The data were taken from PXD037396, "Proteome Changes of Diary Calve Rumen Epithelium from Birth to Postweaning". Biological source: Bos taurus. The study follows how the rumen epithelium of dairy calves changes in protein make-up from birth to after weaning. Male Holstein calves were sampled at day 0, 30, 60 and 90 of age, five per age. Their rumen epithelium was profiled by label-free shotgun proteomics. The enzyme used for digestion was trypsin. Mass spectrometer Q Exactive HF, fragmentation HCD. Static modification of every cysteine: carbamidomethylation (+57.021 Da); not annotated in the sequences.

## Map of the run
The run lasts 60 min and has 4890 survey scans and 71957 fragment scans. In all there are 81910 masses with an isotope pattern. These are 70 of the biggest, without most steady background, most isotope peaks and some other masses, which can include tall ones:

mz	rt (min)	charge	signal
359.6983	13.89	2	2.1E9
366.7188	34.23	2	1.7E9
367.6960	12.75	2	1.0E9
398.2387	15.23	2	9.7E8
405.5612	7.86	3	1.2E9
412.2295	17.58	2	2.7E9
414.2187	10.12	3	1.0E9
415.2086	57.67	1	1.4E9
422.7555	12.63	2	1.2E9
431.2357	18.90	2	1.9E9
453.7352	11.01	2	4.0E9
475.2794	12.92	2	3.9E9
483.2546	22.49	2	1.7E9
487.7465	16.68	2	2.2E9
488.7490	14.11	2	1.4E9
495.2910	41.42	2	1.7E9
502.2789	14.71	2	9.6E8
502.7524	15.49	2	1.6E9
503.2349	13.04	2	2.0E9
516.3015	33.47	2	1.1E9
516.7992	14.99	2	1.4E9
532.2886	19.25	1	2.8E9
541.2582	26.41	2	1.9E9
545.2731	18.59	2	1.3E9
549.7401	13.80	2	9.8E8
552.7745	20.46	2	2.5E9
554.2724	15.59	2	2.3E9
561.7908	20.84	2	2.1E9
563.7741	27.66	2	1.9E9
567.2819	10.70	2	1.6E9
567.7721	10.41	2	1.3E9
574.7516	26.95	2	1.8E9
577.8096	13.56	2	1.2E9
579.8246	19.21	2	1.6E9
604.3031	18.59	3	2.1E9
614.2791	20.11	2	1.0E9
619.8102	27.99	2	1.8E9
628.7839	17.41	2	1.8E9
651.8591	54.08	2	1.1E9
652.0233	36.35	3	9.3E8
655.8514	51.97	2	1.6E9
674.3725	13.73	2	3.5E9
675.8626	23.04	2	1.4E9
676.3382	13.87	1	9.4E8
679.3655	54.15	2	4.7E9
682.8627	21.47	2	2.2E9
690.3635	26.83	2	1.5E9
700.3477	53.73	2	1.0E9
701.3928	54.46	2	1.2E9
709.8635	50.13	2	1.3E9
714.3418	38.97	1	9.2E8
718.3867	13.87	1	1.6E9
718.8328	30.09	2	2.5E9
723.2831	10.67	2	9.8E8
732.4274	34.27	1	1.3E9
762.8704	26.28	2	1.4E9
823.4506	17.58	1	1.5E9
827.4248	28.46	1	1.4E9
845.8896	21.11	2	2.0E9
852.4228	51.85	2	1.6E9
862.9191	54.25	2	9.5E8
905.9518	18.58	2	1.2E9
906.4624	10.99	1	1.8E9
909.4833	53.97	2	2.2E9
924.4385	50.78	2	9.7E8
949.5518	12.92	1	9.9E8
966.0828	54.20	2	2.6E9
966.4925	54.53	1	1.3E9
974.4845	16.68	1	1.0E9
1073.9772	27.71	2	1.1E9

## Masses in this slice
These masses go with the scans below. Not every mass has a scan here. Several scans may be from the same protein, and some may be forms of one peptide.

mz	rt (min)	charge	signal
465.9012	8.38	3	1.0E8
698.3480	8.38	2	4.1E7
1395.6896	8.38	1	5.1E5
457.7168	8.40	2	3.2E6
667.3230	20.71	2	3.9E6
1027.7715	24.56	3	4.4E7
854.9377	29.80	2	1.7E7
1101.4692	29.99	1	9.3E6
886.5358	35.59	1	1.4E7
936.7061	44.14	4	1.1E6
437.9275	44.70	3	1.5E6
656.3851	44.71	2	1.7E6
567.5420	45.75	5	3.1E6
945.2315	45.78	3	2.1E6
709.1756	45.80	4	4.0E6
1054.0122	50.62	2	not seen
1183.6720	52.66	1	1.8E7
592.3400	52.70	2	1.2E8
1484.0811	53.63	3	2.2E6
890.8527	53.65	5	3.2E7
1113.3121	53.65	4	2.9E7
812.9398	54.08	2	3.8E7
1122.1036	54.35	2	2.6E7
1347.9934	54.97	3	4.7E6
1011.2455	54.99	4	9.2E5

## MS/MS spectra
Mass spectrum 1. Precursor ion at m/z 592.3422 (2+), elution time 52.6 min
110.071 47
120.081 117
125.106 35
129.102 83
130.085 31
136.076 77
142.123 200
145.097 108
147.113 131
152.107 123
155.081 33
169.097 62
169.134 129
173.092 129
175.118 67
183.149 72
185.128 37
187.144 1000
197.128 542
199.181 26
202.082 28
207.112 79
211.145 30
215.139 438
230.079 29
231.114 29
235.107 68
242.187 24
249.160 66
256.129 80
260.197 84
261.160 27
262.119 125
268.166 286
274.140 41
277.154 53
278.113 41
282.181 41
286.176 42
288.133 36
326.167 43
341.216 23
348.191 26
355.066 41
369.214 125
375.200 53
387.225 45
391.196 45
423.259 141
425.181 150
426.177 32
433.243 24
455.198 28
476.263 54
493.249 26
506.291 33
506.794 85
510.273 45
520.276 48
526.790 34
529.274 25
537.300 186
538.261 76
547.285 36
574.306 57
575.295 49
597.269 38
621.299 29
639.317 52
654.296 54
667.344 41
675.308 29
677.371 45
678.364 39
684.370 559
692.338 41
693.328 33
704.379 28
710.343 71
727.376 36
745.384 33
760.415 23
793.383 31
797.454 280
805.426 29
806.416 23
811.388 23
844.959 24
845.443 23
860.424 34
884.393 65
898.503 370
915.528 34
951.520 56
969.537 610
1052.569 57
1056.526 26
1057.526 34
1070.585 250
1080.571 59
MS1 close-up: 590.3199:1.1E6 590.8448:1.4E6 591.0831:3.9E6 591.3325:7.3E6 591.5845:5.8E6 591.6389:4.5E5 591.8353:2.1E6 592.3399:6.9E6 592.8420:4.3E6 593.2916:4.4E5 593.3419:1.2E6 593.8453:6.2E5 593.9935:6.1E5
Candidate peptides:
1. LTATIFNYLK (near certain)
Source protein: Alpha-2-macroglobulin like 1 (A2ML1, F1MB32)
Peaks accounted for:
120.08 imm(F)
129.10 y1-H2O
130.09 y1-NH3
136.08 imm(Y)
145.10 TA-CO internal
147.11 y1
155.08 TA-H2O internal
173.09 TA internal
187.14 a2
197.13 b2-H2O
215.14 b2
242.19 y2-H2O
249.16 YL-CO internal
256.13 TAT-H2O internal
260.20 y2
261.16 IF internal
262.12 FN internal
268.17 b3-H2O
274.14 TAT internal
277.15 YL internal
278.11 NY internal
286.18 b3
369.21 b4-H2O
375.20 IFN internal
387.23 b4
391.20 NYL internal
423.26 y3
425.18 FNY internal
433.24 ATIF internal
476.26 y8-H2O 2+
520.28 y4-NH3
526.79 y9-H2O 2+
537.30 y4
667.34 y5-NH3
684.37 y5
797.45 y6
898.50 y7
951.52 y8-H2O
969.54 y8
1052.57 y9-H2O
1070.59 y9

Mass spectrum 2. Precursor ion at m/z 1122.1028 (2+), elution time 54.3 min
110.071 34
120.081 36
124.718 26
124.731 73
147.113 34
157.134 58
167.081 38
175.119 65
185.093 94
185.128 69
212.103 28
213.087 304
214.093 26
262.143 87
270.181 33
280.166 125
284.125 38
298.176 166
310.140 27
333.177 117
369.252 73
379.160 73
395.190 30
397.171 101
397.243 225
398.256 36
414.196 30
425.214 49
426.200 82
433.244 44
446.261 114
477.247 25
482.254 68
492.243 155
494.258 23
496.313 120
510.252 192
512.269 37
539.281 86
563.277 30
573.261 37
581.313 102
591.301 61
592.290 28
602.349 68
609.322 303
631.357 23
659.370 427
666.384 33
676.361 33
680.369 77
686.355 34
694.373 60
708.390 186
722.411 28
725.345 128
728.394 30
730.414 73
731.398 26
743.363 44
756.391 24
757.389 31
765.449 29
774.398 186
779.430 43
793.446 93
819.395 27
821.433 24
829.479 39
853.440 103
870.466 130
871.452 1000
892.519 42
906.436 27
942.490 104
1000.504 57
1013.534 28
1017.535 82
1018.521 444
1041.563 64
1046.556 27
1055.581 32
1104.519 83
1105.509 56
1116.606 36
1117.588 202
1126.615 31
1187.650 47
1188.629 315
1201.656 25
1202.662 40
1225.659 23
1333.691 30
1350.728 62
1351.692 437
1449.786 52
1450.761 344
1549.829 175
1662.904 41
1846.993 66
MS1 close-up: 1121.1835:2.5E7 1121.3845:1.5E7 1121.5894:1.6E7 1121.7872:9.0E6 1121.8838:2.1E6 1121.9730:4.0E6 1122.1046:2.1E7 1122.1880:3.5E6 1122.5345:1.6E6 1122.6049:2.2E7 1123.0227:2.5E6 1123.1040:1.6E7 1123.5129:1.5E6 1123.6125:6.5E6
Candidate peptides:
1. LAPDPSLVVYAVFPN(deam)GGVIADK (near certain)
Source protein: Alpha-2-macroglobulin like 1 (A2ML1, F1MB32)
Peaks accounted for:
120.08 imm(F)
147.11 y1
157.13 a2
167.08 PS-H2O internal
185.09 PS internal
185.13 b2
213.09 PD internal
214.09 PD internal 13C
262.14 y2
270.18 GVI internal
280.17 PSL-H2O internal
284.13 APD internal
298.18 PSL internal
310.14 PDP internal
333.18 y3
397.17 PDPS internal
397.24 PSLV internal
426.20 PN(deam)GGV internal
433.24 VVYA internal
446.26 y4
494.26 b5
496.31 PSLVV internal
510.25 PDPSL internal
539.28 PN(deam)GGVI internal
563.28 b6-H2O
602.35 y6
609.32 PDPSLV internal
659.37 y7
666.38 a7
694.37 b7
756.39 y8-H2O
765.45 a8
774.40 y8
793.45 b8
853.44 y9-H2O
871.45 y9
892.52 b9
1000.50 y10-H2O
1018.52 y10
1055.58 b10
1117.59 y11
1126.62 b11
1188.63 y12
1333.69 y13-H2O
1351.69 y13
1450.76 y14
1549.83 y15
1662.90 y16
1846.99 y18

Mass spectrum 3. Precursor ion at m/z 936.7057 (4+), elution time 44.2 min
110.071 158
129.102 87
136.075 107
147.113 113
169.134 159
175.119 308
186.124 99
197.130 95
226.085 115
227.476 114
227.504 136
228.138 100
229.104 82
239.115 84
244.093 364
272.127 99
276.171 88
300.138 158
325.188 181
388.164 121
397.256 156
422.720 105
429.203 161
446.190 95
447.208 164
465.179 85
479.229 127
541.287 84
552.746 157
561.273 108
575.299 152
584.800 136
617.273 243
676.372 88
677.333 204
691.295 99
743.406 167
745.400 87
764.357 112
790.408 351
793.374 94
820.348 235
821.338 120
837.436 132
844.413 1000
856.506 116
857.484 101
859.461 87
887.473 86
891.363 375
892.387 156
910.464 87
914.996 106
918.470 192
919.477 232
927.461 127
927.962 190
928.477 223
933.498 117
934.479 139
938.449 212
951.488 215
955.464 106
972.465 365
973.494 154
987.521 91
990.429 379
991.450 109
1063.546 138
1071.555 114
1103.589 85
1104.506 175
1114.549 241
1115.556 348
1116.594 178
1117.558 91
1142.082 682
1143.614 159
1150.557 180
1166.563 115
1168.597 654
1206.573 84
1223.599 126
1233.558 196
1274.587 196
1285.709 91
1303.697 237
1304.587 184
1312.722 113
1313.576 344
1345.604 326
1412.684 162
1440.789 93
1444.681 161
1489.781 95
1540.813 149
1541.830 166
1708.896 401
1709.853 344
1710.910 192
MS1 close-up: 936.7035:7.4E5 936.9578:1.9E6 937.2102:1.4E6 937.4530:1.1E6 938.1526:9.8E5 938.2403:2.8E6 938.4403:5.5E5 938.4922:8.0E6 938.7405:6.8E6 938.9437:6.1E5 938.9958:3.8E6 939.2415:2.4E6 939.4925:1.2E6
Candidate peptides:
1. YSHTMAEAVNEARPMAFKPAPFQPVQPEESQVR at M+1 (toss-up)
2. YSHTMAEAVNEARPMAFKPAPFQ(deam)PVQPEESQVR (long shot)
3. YSHTMAEAVNEAR(cit)PMAFKPAPFQPVQPEESQVR (long shot)
Source protein: Alpha-2-macroglobulin like 1 (A2ML1, F1MB32)
Fragments explained for the leading candidate:
110.07 imm(H)
136.08 imm(Y)
175.12 y1
272.13 AEA internal
300.14 PMA internal
325.19 QPV internal
388.16 b3
422.72 y7 2+
446.19 b8 2+
447.21 PMAF internal
552.75 b10 2+
584.80 y10 2+
617.27 b11 2+
691.30 b6
837.44 y22 3+
844.41 y7
891.36 b8
910.46 y16-NH3 2+
918.47 y24 3+
951.49 y25 3+
955.46 y8-NH3
972.47 y8
990.43 b9
1071.56 y9
1114.55 b30 3+
1142.08 y20 2+
1150.56 b21 2+
1168.60 y10
1708.90 y15

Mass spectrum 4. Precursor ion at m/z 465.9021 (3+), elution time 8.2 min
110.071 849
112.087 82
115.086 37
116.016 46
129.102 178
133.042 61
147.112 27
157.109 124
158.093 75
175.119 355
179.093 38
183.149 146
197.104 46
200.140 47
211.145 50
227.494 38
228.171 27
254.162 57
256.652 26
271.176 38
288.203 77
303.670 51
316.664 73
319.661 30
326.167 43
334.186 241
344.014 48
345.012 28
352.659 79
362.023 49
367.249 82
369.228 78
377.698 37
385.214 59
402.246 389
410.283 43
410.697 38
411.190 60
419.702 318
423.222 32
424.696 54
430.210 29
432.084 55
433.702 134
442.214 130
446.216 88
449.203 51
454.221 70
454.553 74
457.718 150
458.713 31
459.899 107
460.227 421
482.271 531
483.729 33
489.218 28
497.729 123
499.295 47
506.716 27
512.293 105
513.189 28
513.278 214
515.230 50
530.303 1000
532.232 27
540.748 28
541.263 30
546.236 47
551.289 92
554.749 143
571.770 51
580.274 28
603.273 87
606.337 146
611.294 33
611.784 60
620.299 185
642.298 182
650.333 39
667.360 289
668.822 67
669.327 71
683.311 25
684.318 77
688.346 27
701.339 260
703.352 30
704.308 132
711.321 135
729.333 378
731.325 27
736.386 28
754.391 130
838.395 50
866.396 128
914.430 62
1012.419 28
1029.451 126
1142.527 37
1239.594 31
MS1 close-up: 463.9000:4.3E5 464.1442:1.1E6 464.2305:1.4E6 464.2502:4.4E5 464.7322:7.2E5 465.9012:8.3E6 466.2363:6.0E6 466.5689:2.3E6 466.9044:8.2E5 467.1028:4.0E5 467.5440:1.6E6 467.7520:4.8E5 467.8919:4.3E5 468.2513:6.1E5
Candidate peptides:
1. RPIDCSHQNLR (near certain)
Source protein: Alpha-2-macroglobulin like 1 (A2ML1, F1MB32)
Peaks accounted for:
110.07 imm(H)
112.09 imm(R-NH3)
133.04 imm(C(cam))
157.11 y1-H2O
158.09 y1-NH3
175.12 y1
183.15 PI-CO internal
211.15 PI internal
254.16 b2
271.18 y2-NH3
288.20 y2
334.19 y5 2+
367.25 b3
377.70 y6 2+
385.21 y3-NH3
402.25 y3
424.70 b7-H2O 2+
433.70 b7 2+
449.20 y7-NH3 2+
457.72 y7 2+
459.90 precursor-H2O 3+
460.23 precursor-NH3 3+
482.27 b4
489.22 b8-NH3 2+
497.73 b8 2+
506.72 y8-NH3 2+
512.29 y4-H2O
513.19 CSHQ internal
513.28 y4-NH3
515.23 y8 2+
530.30 y4
546.24 b9-NH3 2+
554.75 b9 2+
571.77 y9 2+
611.29 b10 2+
611.78 y10-NH3 2+
620.30 y10 2+
642.30 b5
650.33 y5-NH3
667.36 y5
701.34 a6
711.32 b6-H2O
729.33 b6
736.39 y6-H2O
754.39 y6
838.40 a7
866.40 b7
914.43 y7
1012.42 y8-NH3
1029.45 y8
1142.53 y9
1239.59 y10

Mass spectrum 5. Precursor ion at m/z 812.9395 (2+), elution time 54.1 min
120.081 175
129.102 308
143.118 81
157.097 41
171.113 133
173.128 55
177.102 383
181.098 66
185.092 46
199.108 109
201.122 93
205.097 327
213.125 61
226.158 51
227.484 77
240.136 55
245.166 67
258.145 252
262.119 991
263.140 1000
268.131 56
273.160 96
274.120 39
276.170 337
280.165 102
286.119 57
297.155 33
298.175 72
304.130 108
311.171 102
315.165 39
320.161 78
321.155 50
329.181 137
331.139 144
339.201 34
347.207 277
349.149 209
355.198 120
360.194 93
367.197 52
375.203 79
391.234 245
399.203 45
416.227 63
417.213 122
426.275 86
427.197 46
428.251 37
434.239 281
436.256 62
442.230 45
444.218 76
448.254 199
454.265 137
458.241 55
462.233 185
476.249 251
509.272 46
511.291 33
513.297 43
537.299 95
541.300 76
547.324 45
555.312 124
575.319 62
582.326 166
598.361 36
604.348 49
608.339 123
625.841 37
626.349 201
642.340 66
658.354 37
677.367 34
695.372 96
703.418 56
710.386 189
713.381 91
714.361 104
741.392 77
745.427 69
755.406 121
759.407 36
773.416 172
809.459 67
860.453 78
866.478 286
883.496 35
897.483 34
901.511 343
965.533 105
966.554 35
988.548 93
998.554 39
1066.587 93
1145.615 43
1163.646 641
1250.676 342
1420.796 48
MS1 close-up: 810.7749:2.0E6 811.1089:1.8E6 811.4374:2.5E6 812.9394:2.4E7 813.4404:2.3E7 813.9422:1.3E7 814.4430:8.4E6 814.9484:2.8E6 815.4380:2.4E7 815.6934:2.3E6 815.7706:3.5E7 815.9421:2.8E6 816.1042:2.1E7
Candidate peptides:
1. GFGLSPTVGVTAFKPF (near certain)
Source protein: Alpha-2-macroglobulin like 1 (A2ML1, F1MB32)
Peaks accounted for:
120.08 imm(F)
129.10 VG-CO internal
143.12 GL-CO internal
157.10 VG internal
171.11 GL internal
173.13 LS-CO internal
177.10 a2
181.10 PT-H2O internal
185.09 SP internal
199.11 PT internal
201.12 LS internal
205.10 b2
240.14 GLS-H2O internal
258.15 GLS internal
262.12 b3
263.14 y2
276.17 FK internal
280.17 LSP-H2O internal
298.18 LSP internal
320.16 TAF internal
329.18 GVTA internal
347.21 a4
355.20 GLSP internal
375.20 b4
391.23 y3
434.24 a5
444.22 b5-H2O
448.25 TAFK internal
454.27 PTVGV internal
462.23 b5
555.31 PTVGVT internal
582.33 y11 2+
625.84 y12 2+
710.39 y6
741.39 b8-H2O
759.41 b8
809.46 y7
866.48 y8
897.48 b10-H2O
965.53 y9
1066.59 y10
1163.65 y11
1250.68 y12
1420.80 y14

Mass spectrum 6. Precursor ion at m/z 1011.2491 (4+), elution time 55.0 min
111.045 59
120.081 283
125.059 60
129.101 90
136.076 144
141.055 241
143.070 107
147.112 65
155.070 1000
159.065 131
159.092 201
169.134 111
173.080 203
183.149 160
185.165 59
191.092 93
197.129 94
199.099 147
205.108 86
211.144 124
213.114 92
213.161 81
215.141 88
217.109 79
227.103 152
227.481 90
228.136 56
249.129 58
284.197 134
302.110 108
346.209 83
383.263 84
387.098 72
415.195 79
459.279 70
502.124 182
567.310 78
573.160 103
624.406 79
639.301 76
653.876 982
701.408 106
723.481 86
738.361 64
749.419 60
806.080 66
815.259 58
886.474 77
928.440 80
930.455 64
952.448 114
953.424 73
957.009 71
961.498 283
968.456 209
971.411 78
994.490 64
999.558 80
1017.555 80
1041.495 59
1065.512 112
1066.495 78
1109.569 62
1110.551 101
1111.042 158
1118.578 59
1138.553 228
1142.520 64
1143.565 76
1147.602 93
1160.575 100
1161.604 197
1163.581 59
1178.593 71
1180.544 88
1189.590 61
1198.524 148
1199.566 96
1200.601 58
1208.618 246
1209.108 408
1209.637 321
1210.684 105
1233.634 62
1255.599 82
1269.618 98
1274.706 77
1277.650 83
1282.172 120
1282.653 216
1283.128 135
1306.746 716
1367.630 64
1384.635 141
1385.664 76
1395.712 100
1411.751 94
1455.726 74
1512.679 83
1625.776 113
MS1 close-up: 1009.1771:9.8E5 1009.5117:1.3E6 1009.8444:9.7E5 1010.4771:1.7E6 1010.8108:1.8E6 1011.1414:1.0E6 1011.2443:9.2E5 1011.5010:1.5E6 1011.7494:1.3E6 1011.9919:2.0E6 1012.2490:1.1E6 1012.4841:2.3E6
Candidate peptides:
1. QYFPETWLWDLFPVGYSGEESVHITVPDTITTWK (very likely)
Source protein: Alpha-2-macroglobulin like 1 (A2ML1, F1MB32)
Peaks accounted for:
120.08 imm(F)
129.10 y1-H2O
136.08 imm(Y)
147.11 y1
159.09 imm(W)
749.42 y6
806.08 y22 3+
961.50 y8
1065.51 b8
1110.55 y20 2+
1161.60 y10
1208.62 y22 2+
1274.71 y11
1384.64 b23 2+
1411.75 y12

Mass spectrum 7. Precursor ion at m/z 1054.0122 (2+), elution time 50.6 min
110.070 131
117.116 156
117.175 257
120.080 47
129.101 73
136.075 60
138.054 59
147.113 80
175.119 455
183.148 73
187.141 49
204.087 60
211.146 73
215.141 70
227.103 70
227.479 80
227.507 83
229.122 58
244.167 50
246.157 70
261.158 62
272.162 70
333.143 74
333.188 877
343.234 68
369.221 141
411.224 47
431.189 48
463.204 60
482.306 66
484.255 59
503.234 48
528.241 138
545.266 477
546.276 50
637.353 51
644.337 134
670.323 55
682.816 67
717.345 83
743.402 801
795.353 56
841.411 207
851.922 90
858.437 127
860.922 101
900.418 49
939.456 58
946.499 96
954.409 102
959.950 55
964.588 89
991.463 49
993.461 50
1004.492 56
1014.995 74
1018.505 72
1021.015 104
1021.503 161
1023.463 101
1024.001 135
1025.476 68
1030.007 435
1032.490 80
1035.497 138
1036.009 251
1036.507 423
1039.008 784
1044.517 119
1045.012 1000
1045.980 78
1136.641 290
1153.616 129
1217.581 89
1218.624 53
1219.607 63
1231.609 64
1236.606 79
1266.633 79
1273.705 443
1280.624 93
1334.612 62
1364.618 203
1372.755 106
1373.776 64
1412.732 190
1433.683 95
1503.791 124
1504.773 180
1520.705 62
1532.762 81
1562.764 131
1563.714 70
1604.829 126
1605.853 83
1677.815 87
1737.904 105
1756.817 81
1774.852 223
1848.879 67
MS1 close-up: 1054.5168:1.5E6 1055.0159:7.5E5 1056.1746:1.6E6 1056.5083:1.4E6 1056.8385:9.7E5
Candidate peptides:
1. VASESISLEVPVDVVPDSAR, carrying a calcium ion in place of two protons (+37.947 Da) at an undetermined site (very likely)
Source protein: Alpha-2-macroglobulin like 1 (A2ML1, F1MB32)
Peaks accounted for:
175.12 y1
246.16 y2
333.19 y3
411.22 VPVD internal
431.19 y4-NH3
528.24 y5-NH3
545.27 y5
644.34 y6
717.35 y13 2+
743.40 y7
841.41 y8-NH3
851.92 y16-H2O 2+
858.44 y8
860.92 y16 2+
954.41 b9
959.95 y18-H2O 2+
1004.49 y19 2+
1045.01 precursor-H2O 2+
1153.62 y11
1231.61 b12-H2O
1364.62 b13
1433.68 y13
1520.71 y14
1562.76 b15
1756.82 b17-H2O
1774.85 b17

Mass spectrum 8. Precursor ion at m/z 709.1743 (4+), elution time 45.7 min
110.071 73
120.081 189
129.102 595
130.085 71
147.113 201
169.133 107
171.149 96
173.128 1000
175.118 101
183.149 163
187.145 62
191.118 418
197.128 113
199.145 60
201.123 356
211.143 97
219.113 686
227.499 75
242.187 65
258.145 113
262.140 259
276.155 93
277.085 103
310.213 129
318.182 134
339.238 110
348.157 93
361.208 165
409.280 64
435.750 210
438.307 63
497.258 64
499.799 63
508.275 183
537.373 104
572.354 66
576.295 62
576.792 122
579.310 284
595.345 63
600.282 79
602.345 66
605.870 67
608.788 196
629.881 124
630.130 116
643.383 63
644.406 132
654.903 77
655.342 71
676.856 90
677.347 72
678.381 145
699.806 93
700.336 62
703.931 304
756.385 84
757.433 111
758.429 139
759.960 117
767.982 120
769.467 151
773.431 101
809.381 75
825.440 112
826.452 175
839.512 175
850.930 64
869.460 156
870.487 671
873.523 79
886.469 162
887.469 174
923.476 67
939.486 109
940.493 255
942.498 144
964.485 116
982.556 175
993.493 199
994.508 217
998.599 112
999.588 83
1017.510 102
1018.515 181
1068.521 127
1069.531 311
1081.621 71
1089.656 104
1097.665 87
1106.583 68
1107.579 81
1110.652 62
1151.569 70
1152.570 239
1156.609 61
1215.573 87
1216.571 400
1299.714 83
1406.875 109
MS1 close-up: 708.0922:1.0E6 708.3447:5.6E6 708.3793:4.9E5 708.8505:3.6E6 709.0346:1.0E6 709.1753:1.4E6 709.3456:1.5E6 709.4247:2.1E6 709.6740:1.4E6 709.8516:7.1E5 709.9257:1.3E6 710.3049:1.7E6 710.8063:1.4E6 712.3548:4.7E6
Candidate peptides:
1. AFVPLKGGSDTLIKPVLVKPEGVLVEK (near certain)
Source protein: Alpha-2-macroglobulin like 1 (A2ML1, F1MB32)
Peaks accounted for:
120.08 imm(F)
129.10 y1-H2O
130.09 y1-NH3
147.11 y1
191.12 a2
219.11 b2
258.15 y2-H2O
276.16 y2
310.21 VPL internal
318.18 b3
339.24 PLK internal
409.28 PVLV internal
435.75 y8 2+
438.31 VPLK internal
499.80 y9 2+
537.37 PVLVK internal
595.35 PEGVLV internal
605.87 y11 2+
629.88 y24 4+
630.13 y24 4+ 13C
644.41 y6
703.93 y13 2+
767.98 y14 2+
769.47 y22 3+
773.43 y7
839.51 y24 3+
870.49 y8
998.60 y9
1089.66 y21 2+
1097.67 y10
1299.71 b13
1406.88 y13

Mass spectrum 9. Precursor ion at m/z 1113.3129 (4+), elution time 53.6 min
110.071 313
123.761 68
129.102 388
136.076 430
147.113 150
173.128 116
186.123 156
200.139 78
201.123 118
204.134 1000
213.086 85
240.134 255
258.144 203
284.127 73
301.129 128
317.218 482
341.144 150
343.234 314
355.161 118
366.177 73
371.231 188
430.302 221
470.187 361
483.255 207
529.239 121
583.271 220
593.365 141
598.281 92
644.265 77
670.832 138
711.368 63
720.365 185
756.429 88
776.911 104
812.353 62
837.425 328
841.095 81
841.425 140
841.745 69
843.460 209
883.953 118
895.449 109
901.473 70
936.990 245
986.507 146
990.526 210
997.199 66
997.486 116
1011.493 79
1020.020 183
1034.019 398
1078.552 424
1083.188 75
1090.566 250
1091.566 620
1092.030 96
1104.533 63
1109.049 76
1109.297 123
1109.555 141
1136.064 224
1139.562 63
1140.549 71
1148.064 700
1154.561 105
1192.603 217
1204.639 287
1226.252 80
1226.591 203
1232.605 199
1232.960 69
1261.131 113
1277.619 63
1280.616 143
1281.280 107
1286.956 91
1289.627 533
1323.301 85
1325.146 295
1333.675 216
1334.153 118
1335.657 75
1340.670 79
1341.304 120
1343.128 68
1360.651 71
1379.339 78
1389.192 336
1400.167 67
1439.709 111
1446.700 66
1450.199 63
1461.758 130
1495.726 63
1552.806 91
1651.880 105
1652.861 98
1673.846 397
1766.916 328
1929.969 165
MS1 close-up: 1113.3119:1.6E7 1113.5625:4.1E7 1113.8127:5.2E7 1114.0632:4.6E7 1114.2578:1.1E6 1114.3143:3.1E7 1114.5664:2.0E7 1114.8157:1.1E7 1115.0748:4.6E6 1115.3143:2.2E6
Candidate peptides:
1. LSGILECGRPQEVLVDYHIDPADAKPDQEITFSYYLIGK (near certain)
Source protein: Alpha-2-macroglobulin like 1 (A2ML1, F1MB32)
Peaks accounted for:
110.07 imm(H)
129.10 y1-H2O
136.08 imm(Y)
147.11 y1
173.13 a2
186.12 y2-H2O
200.14 AK internal
201.12 b2
204.13 y2
213.09 DP internal
240.13 b3-H2O
258.14 b3
301.13 YH internal
317.22 y3
341.14 PDQ internal
343.23 a4
355.16 PQE internal
366.18 HID internal
371.23 b4
430.30 y4
470.19 PDQE internal
483.26 PADAK internal
529.24 DYHI internal
583.27 PDQEI internal
593.37 y5
670.83 b12 2+
711.37 b13-H2O 2+
720.37 b13 2+
756.43 y6
776.91 b14 2+
837.43 y14 2+
841.10 y22 3+
841.43 y22 3+ 13C
843.46 y7
883.95 b16 2+
895.45 y23 3+
901.47 y15 2+
936.99 y16 2+
986.51 b9
990.53 y8
1034.02 b18 2+
1078.55 y19 2+
1090.57 b19 2+
1091.57 y9
1109.05 precursor-NH3 4+
1109.30 precursor-NH3 4+ 13C
1109.56 precursor-NH3 4+ 13C2
1136.06 y20 2+
1139.56 b20-NH3 2+
1148.06 b20 2+
1192.60 y21 2+
1204.64 y10
1261.13 y22 2+
1280.62 b23-H2O 2+
1289.63 b23 2+
1325.15 b24 2+
1333.68 y23-H2O 2+
1334.15 y23-NH3 2+
1340.67 b12
1360.65 y35 3+
1389.19 b25 2+
1400.17 y24 2+
1439.71 b13
1461.76 y12
1552.81 b14
1651.88 b15
1673.85 y14
1766.92 b16
1929.97 b17

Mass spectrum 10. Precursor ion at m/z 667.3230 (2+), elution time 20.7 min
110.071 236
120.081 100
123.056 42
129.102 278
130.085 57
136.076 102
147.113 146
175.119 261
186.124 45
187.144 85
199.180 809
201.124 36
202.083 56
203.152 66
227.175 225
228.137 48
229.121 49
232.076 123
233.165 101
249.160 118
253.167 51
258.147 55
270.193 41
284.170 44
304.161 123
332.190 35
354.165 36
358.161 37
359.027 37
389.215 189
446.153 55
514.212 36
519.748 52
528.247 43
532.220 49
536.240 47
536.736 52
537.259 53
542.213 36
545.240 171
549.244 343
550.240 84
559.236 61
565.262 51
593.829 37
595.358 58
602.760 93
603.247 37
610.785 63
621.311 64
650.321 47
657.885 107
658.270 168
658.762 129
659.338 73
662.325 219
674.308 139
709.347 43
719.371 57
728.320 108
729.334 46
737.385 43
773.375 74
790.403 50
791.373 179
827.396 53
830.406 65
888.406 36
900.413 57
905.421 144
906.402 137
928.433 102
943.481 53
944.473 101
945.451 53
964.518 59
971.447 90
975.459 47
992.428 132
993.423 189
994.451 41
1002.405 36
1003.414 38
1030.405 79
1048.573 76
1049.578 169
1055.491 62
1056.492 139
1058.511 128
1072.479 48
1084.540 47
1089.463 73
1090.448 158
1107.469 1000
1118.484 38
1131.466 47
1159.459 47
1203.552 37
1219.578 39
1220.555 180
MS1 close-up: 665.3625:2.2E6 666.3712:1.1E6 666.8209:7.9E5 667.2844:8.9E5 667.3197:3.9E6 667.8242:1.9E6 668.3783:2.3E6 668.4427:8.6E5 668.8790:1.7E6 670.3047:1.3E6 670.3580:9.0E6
Candidate peptides:
1. ILNSN(deam)ELCGGQK (very likely)
2. ILN(deam)SNELCGGQK (long shot)
Source protein: Alpha-2-macroglobulin like 1 (A2ML1, F1MB32)
Fragments explained for the leading candidate:
129.10 y1-H2O
130.09 y1-NH3
147.11 y1
199.18 a2
202.08 NS internal
227.18 b2
258.15 y2-NH3
332.19 y3
358.16 N(deam)EL internal
389.22 y4
446.15 NSN(deam)E internal
532.22 y5-NH3
545.24 y10-H2O 2+
549.24 y5
610.79 y11 2+
662.33 y6
773.38 y7-H2O
791.37 y7
888.41 y8-H2O
906.40 y8
945.45 b8
993.42 y9
1089.46 y10-H2O
1090.45 y10-NH3
1107.47 y10
1203.55 y11-NH3
1220.56 y11

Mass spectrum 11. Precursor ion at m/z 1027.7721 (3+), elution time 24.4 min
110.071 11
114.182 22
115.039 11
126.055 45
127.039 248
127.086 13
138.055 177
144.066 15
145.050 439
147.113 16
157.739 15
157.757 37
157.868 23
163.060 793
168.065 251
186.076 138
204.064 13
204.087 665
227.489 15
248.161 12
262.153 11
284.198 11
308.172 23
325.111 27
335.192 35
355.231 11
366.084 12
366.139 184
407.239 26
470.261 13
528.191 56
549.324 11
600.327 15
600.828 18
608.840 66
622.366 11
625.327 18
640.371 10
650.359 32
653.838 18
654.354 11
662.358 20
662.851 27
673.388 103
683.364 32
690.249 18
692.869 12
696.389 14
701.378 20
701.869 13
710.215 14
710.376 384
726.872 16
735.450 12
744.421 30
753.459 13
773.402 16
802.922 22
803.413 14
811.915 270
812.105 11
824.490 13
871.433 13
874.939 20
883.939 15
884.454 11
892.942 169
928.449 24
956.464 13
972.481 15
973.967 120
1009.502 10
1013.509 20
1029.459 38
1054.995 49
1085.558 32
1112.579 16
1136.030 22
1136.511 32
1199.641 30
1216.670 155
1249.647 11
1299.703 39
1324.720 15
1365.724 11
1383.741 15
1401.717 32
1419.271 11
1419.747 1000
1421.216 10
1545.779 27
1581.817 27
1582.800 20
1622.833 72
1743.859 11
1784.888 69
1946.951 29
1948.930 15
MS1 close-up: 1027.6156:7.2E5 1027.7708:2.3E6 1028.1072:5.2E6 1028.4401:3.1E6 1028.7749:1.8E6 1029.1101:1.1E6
Candidate peptides:
1. LGHVN(HexNAc2Hex9)FTISTK (very likely)
Source protein: Alpha-2-macroglobulin like 1 (A2ML1, F1MB32)
Peaks accounted for:
110.07 imm(H)
138.06 ox HexNAc fragment
144.07 ox HexNAc fragment
147.11 y1
168.07 ox HexNAc-2H2O
186.08 ox HexNAc-H2O
204.09 ox HexNAc
248.16 y2
308.17 b3
335.19 y3
366.14 ox HexHexNAc
407.24 b4
528.19 ox Hex2HexNAc
549.32 y5
608.84 Y0 2+
696.39 y6
710.38 Y1 2+
811.92 Y2 2+
892.94 Y3 2+
973.97 Y4 2+
1055.00 Y5 2+
1216.67 Y0
1419.75 Y1
1622.83 Y2
1784.89 Y3

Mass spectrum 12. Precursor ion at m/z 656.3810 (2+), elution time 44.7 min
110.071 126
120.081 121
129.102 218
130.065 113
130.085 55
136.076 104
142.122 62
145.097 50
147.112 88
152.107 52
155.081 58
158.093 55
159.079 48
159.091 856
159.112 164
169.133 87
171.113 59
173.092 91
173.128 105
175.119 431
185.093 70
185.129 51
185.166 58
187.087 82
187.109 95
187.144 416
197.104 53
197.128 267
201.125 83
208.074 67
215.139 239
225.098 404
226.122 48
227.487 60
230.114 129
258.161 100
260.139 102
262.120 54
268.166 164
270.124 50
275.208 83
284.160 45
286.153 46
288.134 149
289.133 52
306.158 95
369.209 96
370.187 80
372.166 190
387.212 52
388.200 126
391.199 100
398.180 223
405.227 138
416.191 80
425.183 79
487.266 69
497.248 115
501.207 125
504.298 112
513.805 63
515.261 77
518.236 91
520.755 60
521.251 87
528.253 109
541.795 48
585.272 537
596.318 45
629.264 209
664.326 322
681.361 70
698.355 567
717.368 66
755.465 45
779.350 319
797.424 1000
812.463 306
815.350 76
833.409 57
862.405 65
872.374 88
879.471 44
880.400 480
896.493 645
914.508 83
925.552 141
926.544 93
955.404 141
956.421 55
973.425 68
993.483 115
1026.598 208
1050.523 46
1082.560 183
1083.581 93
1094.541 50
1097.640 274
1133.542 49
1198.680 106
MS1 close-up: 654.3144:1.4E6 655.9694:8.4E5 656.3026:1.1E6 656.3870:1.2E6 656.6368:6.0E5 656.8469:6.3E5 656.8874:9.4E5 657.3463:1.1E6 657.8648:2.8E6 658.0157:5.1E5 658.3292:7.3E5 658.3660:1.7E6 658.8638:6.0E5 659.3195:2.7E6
Relative to scan 1, the neutral mass is about 128.08 Da heavier. Recurring here: scan 1's b2 and y1. Shifted by that mass: scan 1's y5 to 812.46 (y6 here), y6 to 925.55 (y7 here), y7 to 1026.60 (y8 here), y8 to 1097.64 (y9 here), y9 to 1198.68 (y10 here).
Candidate peptides:
1. LTATIFNYLKK (very likely)
Source protein: Alpha-2-macroglobulin like 1 (A2ML1, F1MB32)
Peaks accounted for:
120.08 imm(F)
129.10 y1-H2O
130.09 y1-NH3
136.08 imm(Y)
147.11 y1
187.14 a2
197.13 b2-H2O
215.14 b2
268.17 b3-H2O
275.21 y2
369.21 b4-H2O
513.81 y8 2+
812.46 y6
925.55 y7
1026.60 y8
1097.64 y9
1198.68 y10

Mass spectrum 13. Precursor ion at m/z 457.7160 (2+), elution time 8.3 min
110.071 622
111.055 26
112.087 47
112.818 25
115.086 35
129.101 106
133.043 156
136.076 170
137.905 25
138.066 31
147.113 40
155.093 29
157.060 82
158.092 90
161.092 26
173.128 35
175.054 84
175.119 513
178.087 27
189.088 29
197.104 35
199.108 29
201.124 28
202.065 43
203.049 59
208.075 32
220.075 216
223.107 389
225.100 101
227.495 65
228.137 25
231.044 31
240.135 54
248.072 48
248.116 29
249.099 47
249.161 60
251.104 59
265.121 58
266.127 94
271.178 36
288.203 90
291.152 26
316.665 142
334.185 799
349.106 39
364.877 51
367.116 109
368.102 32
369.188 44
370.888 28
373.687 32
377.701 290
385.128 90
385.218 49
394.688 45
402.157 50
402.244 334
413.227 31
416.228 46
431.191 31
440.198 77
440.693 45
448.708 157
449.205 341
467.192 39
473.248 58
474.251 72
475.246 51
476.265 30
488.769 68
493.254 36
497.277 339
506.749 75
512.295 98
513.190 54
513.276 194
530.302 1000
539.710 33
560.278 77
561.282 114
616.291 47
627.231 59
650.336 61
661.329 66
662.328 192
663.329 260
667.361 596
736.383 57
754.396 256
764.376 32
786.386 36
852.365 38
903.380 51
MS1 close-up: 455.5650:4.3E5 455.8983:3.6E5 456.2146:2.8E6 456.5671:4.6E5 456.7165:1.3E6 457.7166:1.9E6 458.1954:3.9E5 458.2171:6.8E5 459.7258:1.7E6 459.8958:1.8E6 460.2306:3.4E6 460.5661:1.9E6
Compared with scan 4, this peptide measures about 481.27 Da lighter. The two peak together, so the shorter may have broken off the longer in the ion source. The peaks in common include that scan's y1, y2, y3, y4, y5, y5 2+, y6 and y6 2+. Shifted by that mass: scan 4's b6 to 248.07 (b2 here), b7 to 385.13 (b3 here).
Candidate peptides:
1. CSHQNLR (near certain)
Source protein: Alpha-2-macroglobulin like 1 (A2ML1, F1MB32)
Peaks accounted for:
110.07 imm(H)
112.09 imm(R-NH3)
133.04 a1
158.09 y1-NH3
175.12 y1
197.10 SH-CO internal
220.08 a2
225.10 SH internal
248.07 b2
266.13 HQ internal
271.18 y2-NH3
288.20 y2
334.19 y5 2+
367.12 b3-H2O
369.19 y6-NH3 2+
377.70 y6 2+
385.13 b3
385.22 y3-NH3
402.24 y3
448.71 precursor-H2O 2+
449.21 precursor-NH3 2+
493.25 HQNL internal
512.30 y4-H2O
513.19 b4
513.28 y4-NH3
530.30 y4
627.23 b5
650.34 y5-NH3
667.36 y5
736.38 y6-H2O
754.40 y6

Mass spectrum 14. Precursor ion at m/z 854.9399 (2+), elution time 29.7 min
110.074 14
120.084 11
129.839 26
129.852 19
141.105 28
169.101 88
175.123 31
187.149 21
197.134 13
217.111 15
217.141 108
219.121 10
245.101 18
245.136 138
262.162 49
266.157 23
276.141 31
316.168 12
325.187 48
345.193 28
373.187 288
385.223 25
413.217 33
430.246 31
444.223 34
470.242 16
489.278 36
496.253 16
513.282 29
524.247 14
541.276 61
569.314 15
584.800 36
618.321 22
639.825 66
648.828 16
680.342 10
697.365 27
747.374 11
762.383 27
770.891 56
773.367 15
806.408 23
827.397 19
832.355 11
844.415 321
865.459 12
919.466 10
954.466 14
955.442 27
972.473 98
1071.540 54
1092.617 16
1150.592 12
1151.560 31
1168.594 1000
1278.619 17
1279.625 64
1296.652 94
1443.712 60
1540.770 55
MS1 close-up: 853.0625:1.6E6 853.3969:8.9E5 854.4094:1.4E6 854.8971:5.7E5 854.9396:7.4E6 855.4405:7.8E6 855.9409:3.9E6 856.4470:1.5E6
Candidate peptides:
1. PAPFQPVQPEESQVR (near certain)
Source protein: Alpha-2-macroglobulin like 1 (A2ML1, F1MB32)
Peaks accounted for:
325.19 QPV internal
373.19 PFQ internal
385.22 y3-NH3
413.22 b4
444.22 APFQ internal
470.24 PFQP internal
489.28 y4
513.28 a5
524.25 b5-NH3
541.28 b5
584.80 y10 2+
618.32 y5
639.83 y11-H2O 2+
648.83 y11 2+
697.37 PFQPVQ internal
762.38 y13-NH3 2+
770.89 y13 2+
806.41 y14 2+
844.42 y7
865.46 b8
954.47 y8-H2O
955.44 y8-NH3
972.47 y8
1071.54 y9
1150.59 y10-H2O
1151.56 y10-NH3
1168.59 y10
1279.63 y11-NH3
1296.65 y11
1443.71 y12
1540.77 y13

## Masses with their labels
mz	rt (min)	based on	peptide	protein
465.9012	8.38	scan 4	RPIDCSHQNLR	A2ML1
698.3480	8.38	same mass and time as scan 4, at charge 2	RPIDCSHQNLR	A2ML1
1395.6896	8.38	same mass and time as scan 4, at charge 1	RPIDCSHQNLR	A2ML1
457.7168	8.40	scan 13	CSHQNLR	A2ML1
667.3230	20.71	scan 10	ILNSN(deam)ELCGGQK (site uncertain)	A2ML1
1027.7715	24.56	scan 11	LGHVN(HexNAc2Hex9)FTISTK	A2ML1
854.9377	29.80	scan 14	PAPFQPVQPEESQVR	A2ML1
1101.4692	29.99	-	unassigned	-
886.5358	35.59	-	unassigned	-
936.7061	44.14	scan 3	YSHTMAEAVNEARPMAFKPAPFQPVQPEESQVR at M+1 (modification uncertain)	A2ML1
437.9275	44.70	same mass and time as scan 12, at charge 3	LTATIFNYLKK	A2ML1
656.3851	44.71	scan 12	LTATIFNYLKK	A2ML1
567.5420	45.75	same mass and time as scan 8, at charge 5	AFVPLKGGSDTLIKPVLVKPEGVLVEK	A2ML1
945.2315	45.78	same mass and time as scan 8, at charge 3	AFVPLKGGSDTLIKPVLVKPEGVLVEK	A2ML1
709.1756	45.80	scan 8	AFVPLKGGSDTLIKPVLVKPEGVLVEK	A2ML1
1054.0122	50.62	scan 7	VASESISLEVPVDVVPDSAR with a calcium ion in place of two protons (+37.947 Da) (unlocalised)	A2ML1
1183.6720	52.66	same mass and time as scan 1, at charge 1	LTATIFNYLK	A2ML1
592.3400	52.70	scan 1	LTATIFNYLK	A2ML1
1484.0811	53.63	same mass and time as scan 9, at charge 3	LSGILECGRPQEVLVDYHIDPADAKPDQEITFSYYLIGK	A2ML1
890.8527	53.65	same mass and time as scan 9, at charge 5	LSGILECGRPQEVLVDYHIDPADAKPDQEITFSYYLIGK	A2ML1
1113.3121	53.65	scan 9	LSGILECGRPQEVLVDYHIDPADAKPDQEITFSYYLIGK	A2ML1
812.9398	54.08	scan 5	GFGLSPTVGVTAFKPF	A2ML1
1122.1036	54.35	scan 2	LAPDPSLVVYAVFPN(deam)GGVIADK	A2ML1
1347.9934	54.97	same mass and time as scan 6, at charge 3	QYFPETWLWDLFPVGYSGEESVHITVPDTITTWK	A2ML1
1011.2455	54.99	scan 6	QYFPETWLWDLFPVGYSGEESVHITVPDTITTWK	A2ML1

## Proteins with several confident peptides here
- Scans 1, 2, 3, 4, 5, 6, 7, 8, 9, 10, 11, 12, 13 and 14: 14 peptides of Alpha-2-macroglobulin like 1 (A2ML1, F1MB32). These scans cover residues 459-497, 529-550, 691-768, 779-794, 812-822, 867-916 and 928-947 of its 1458 residues.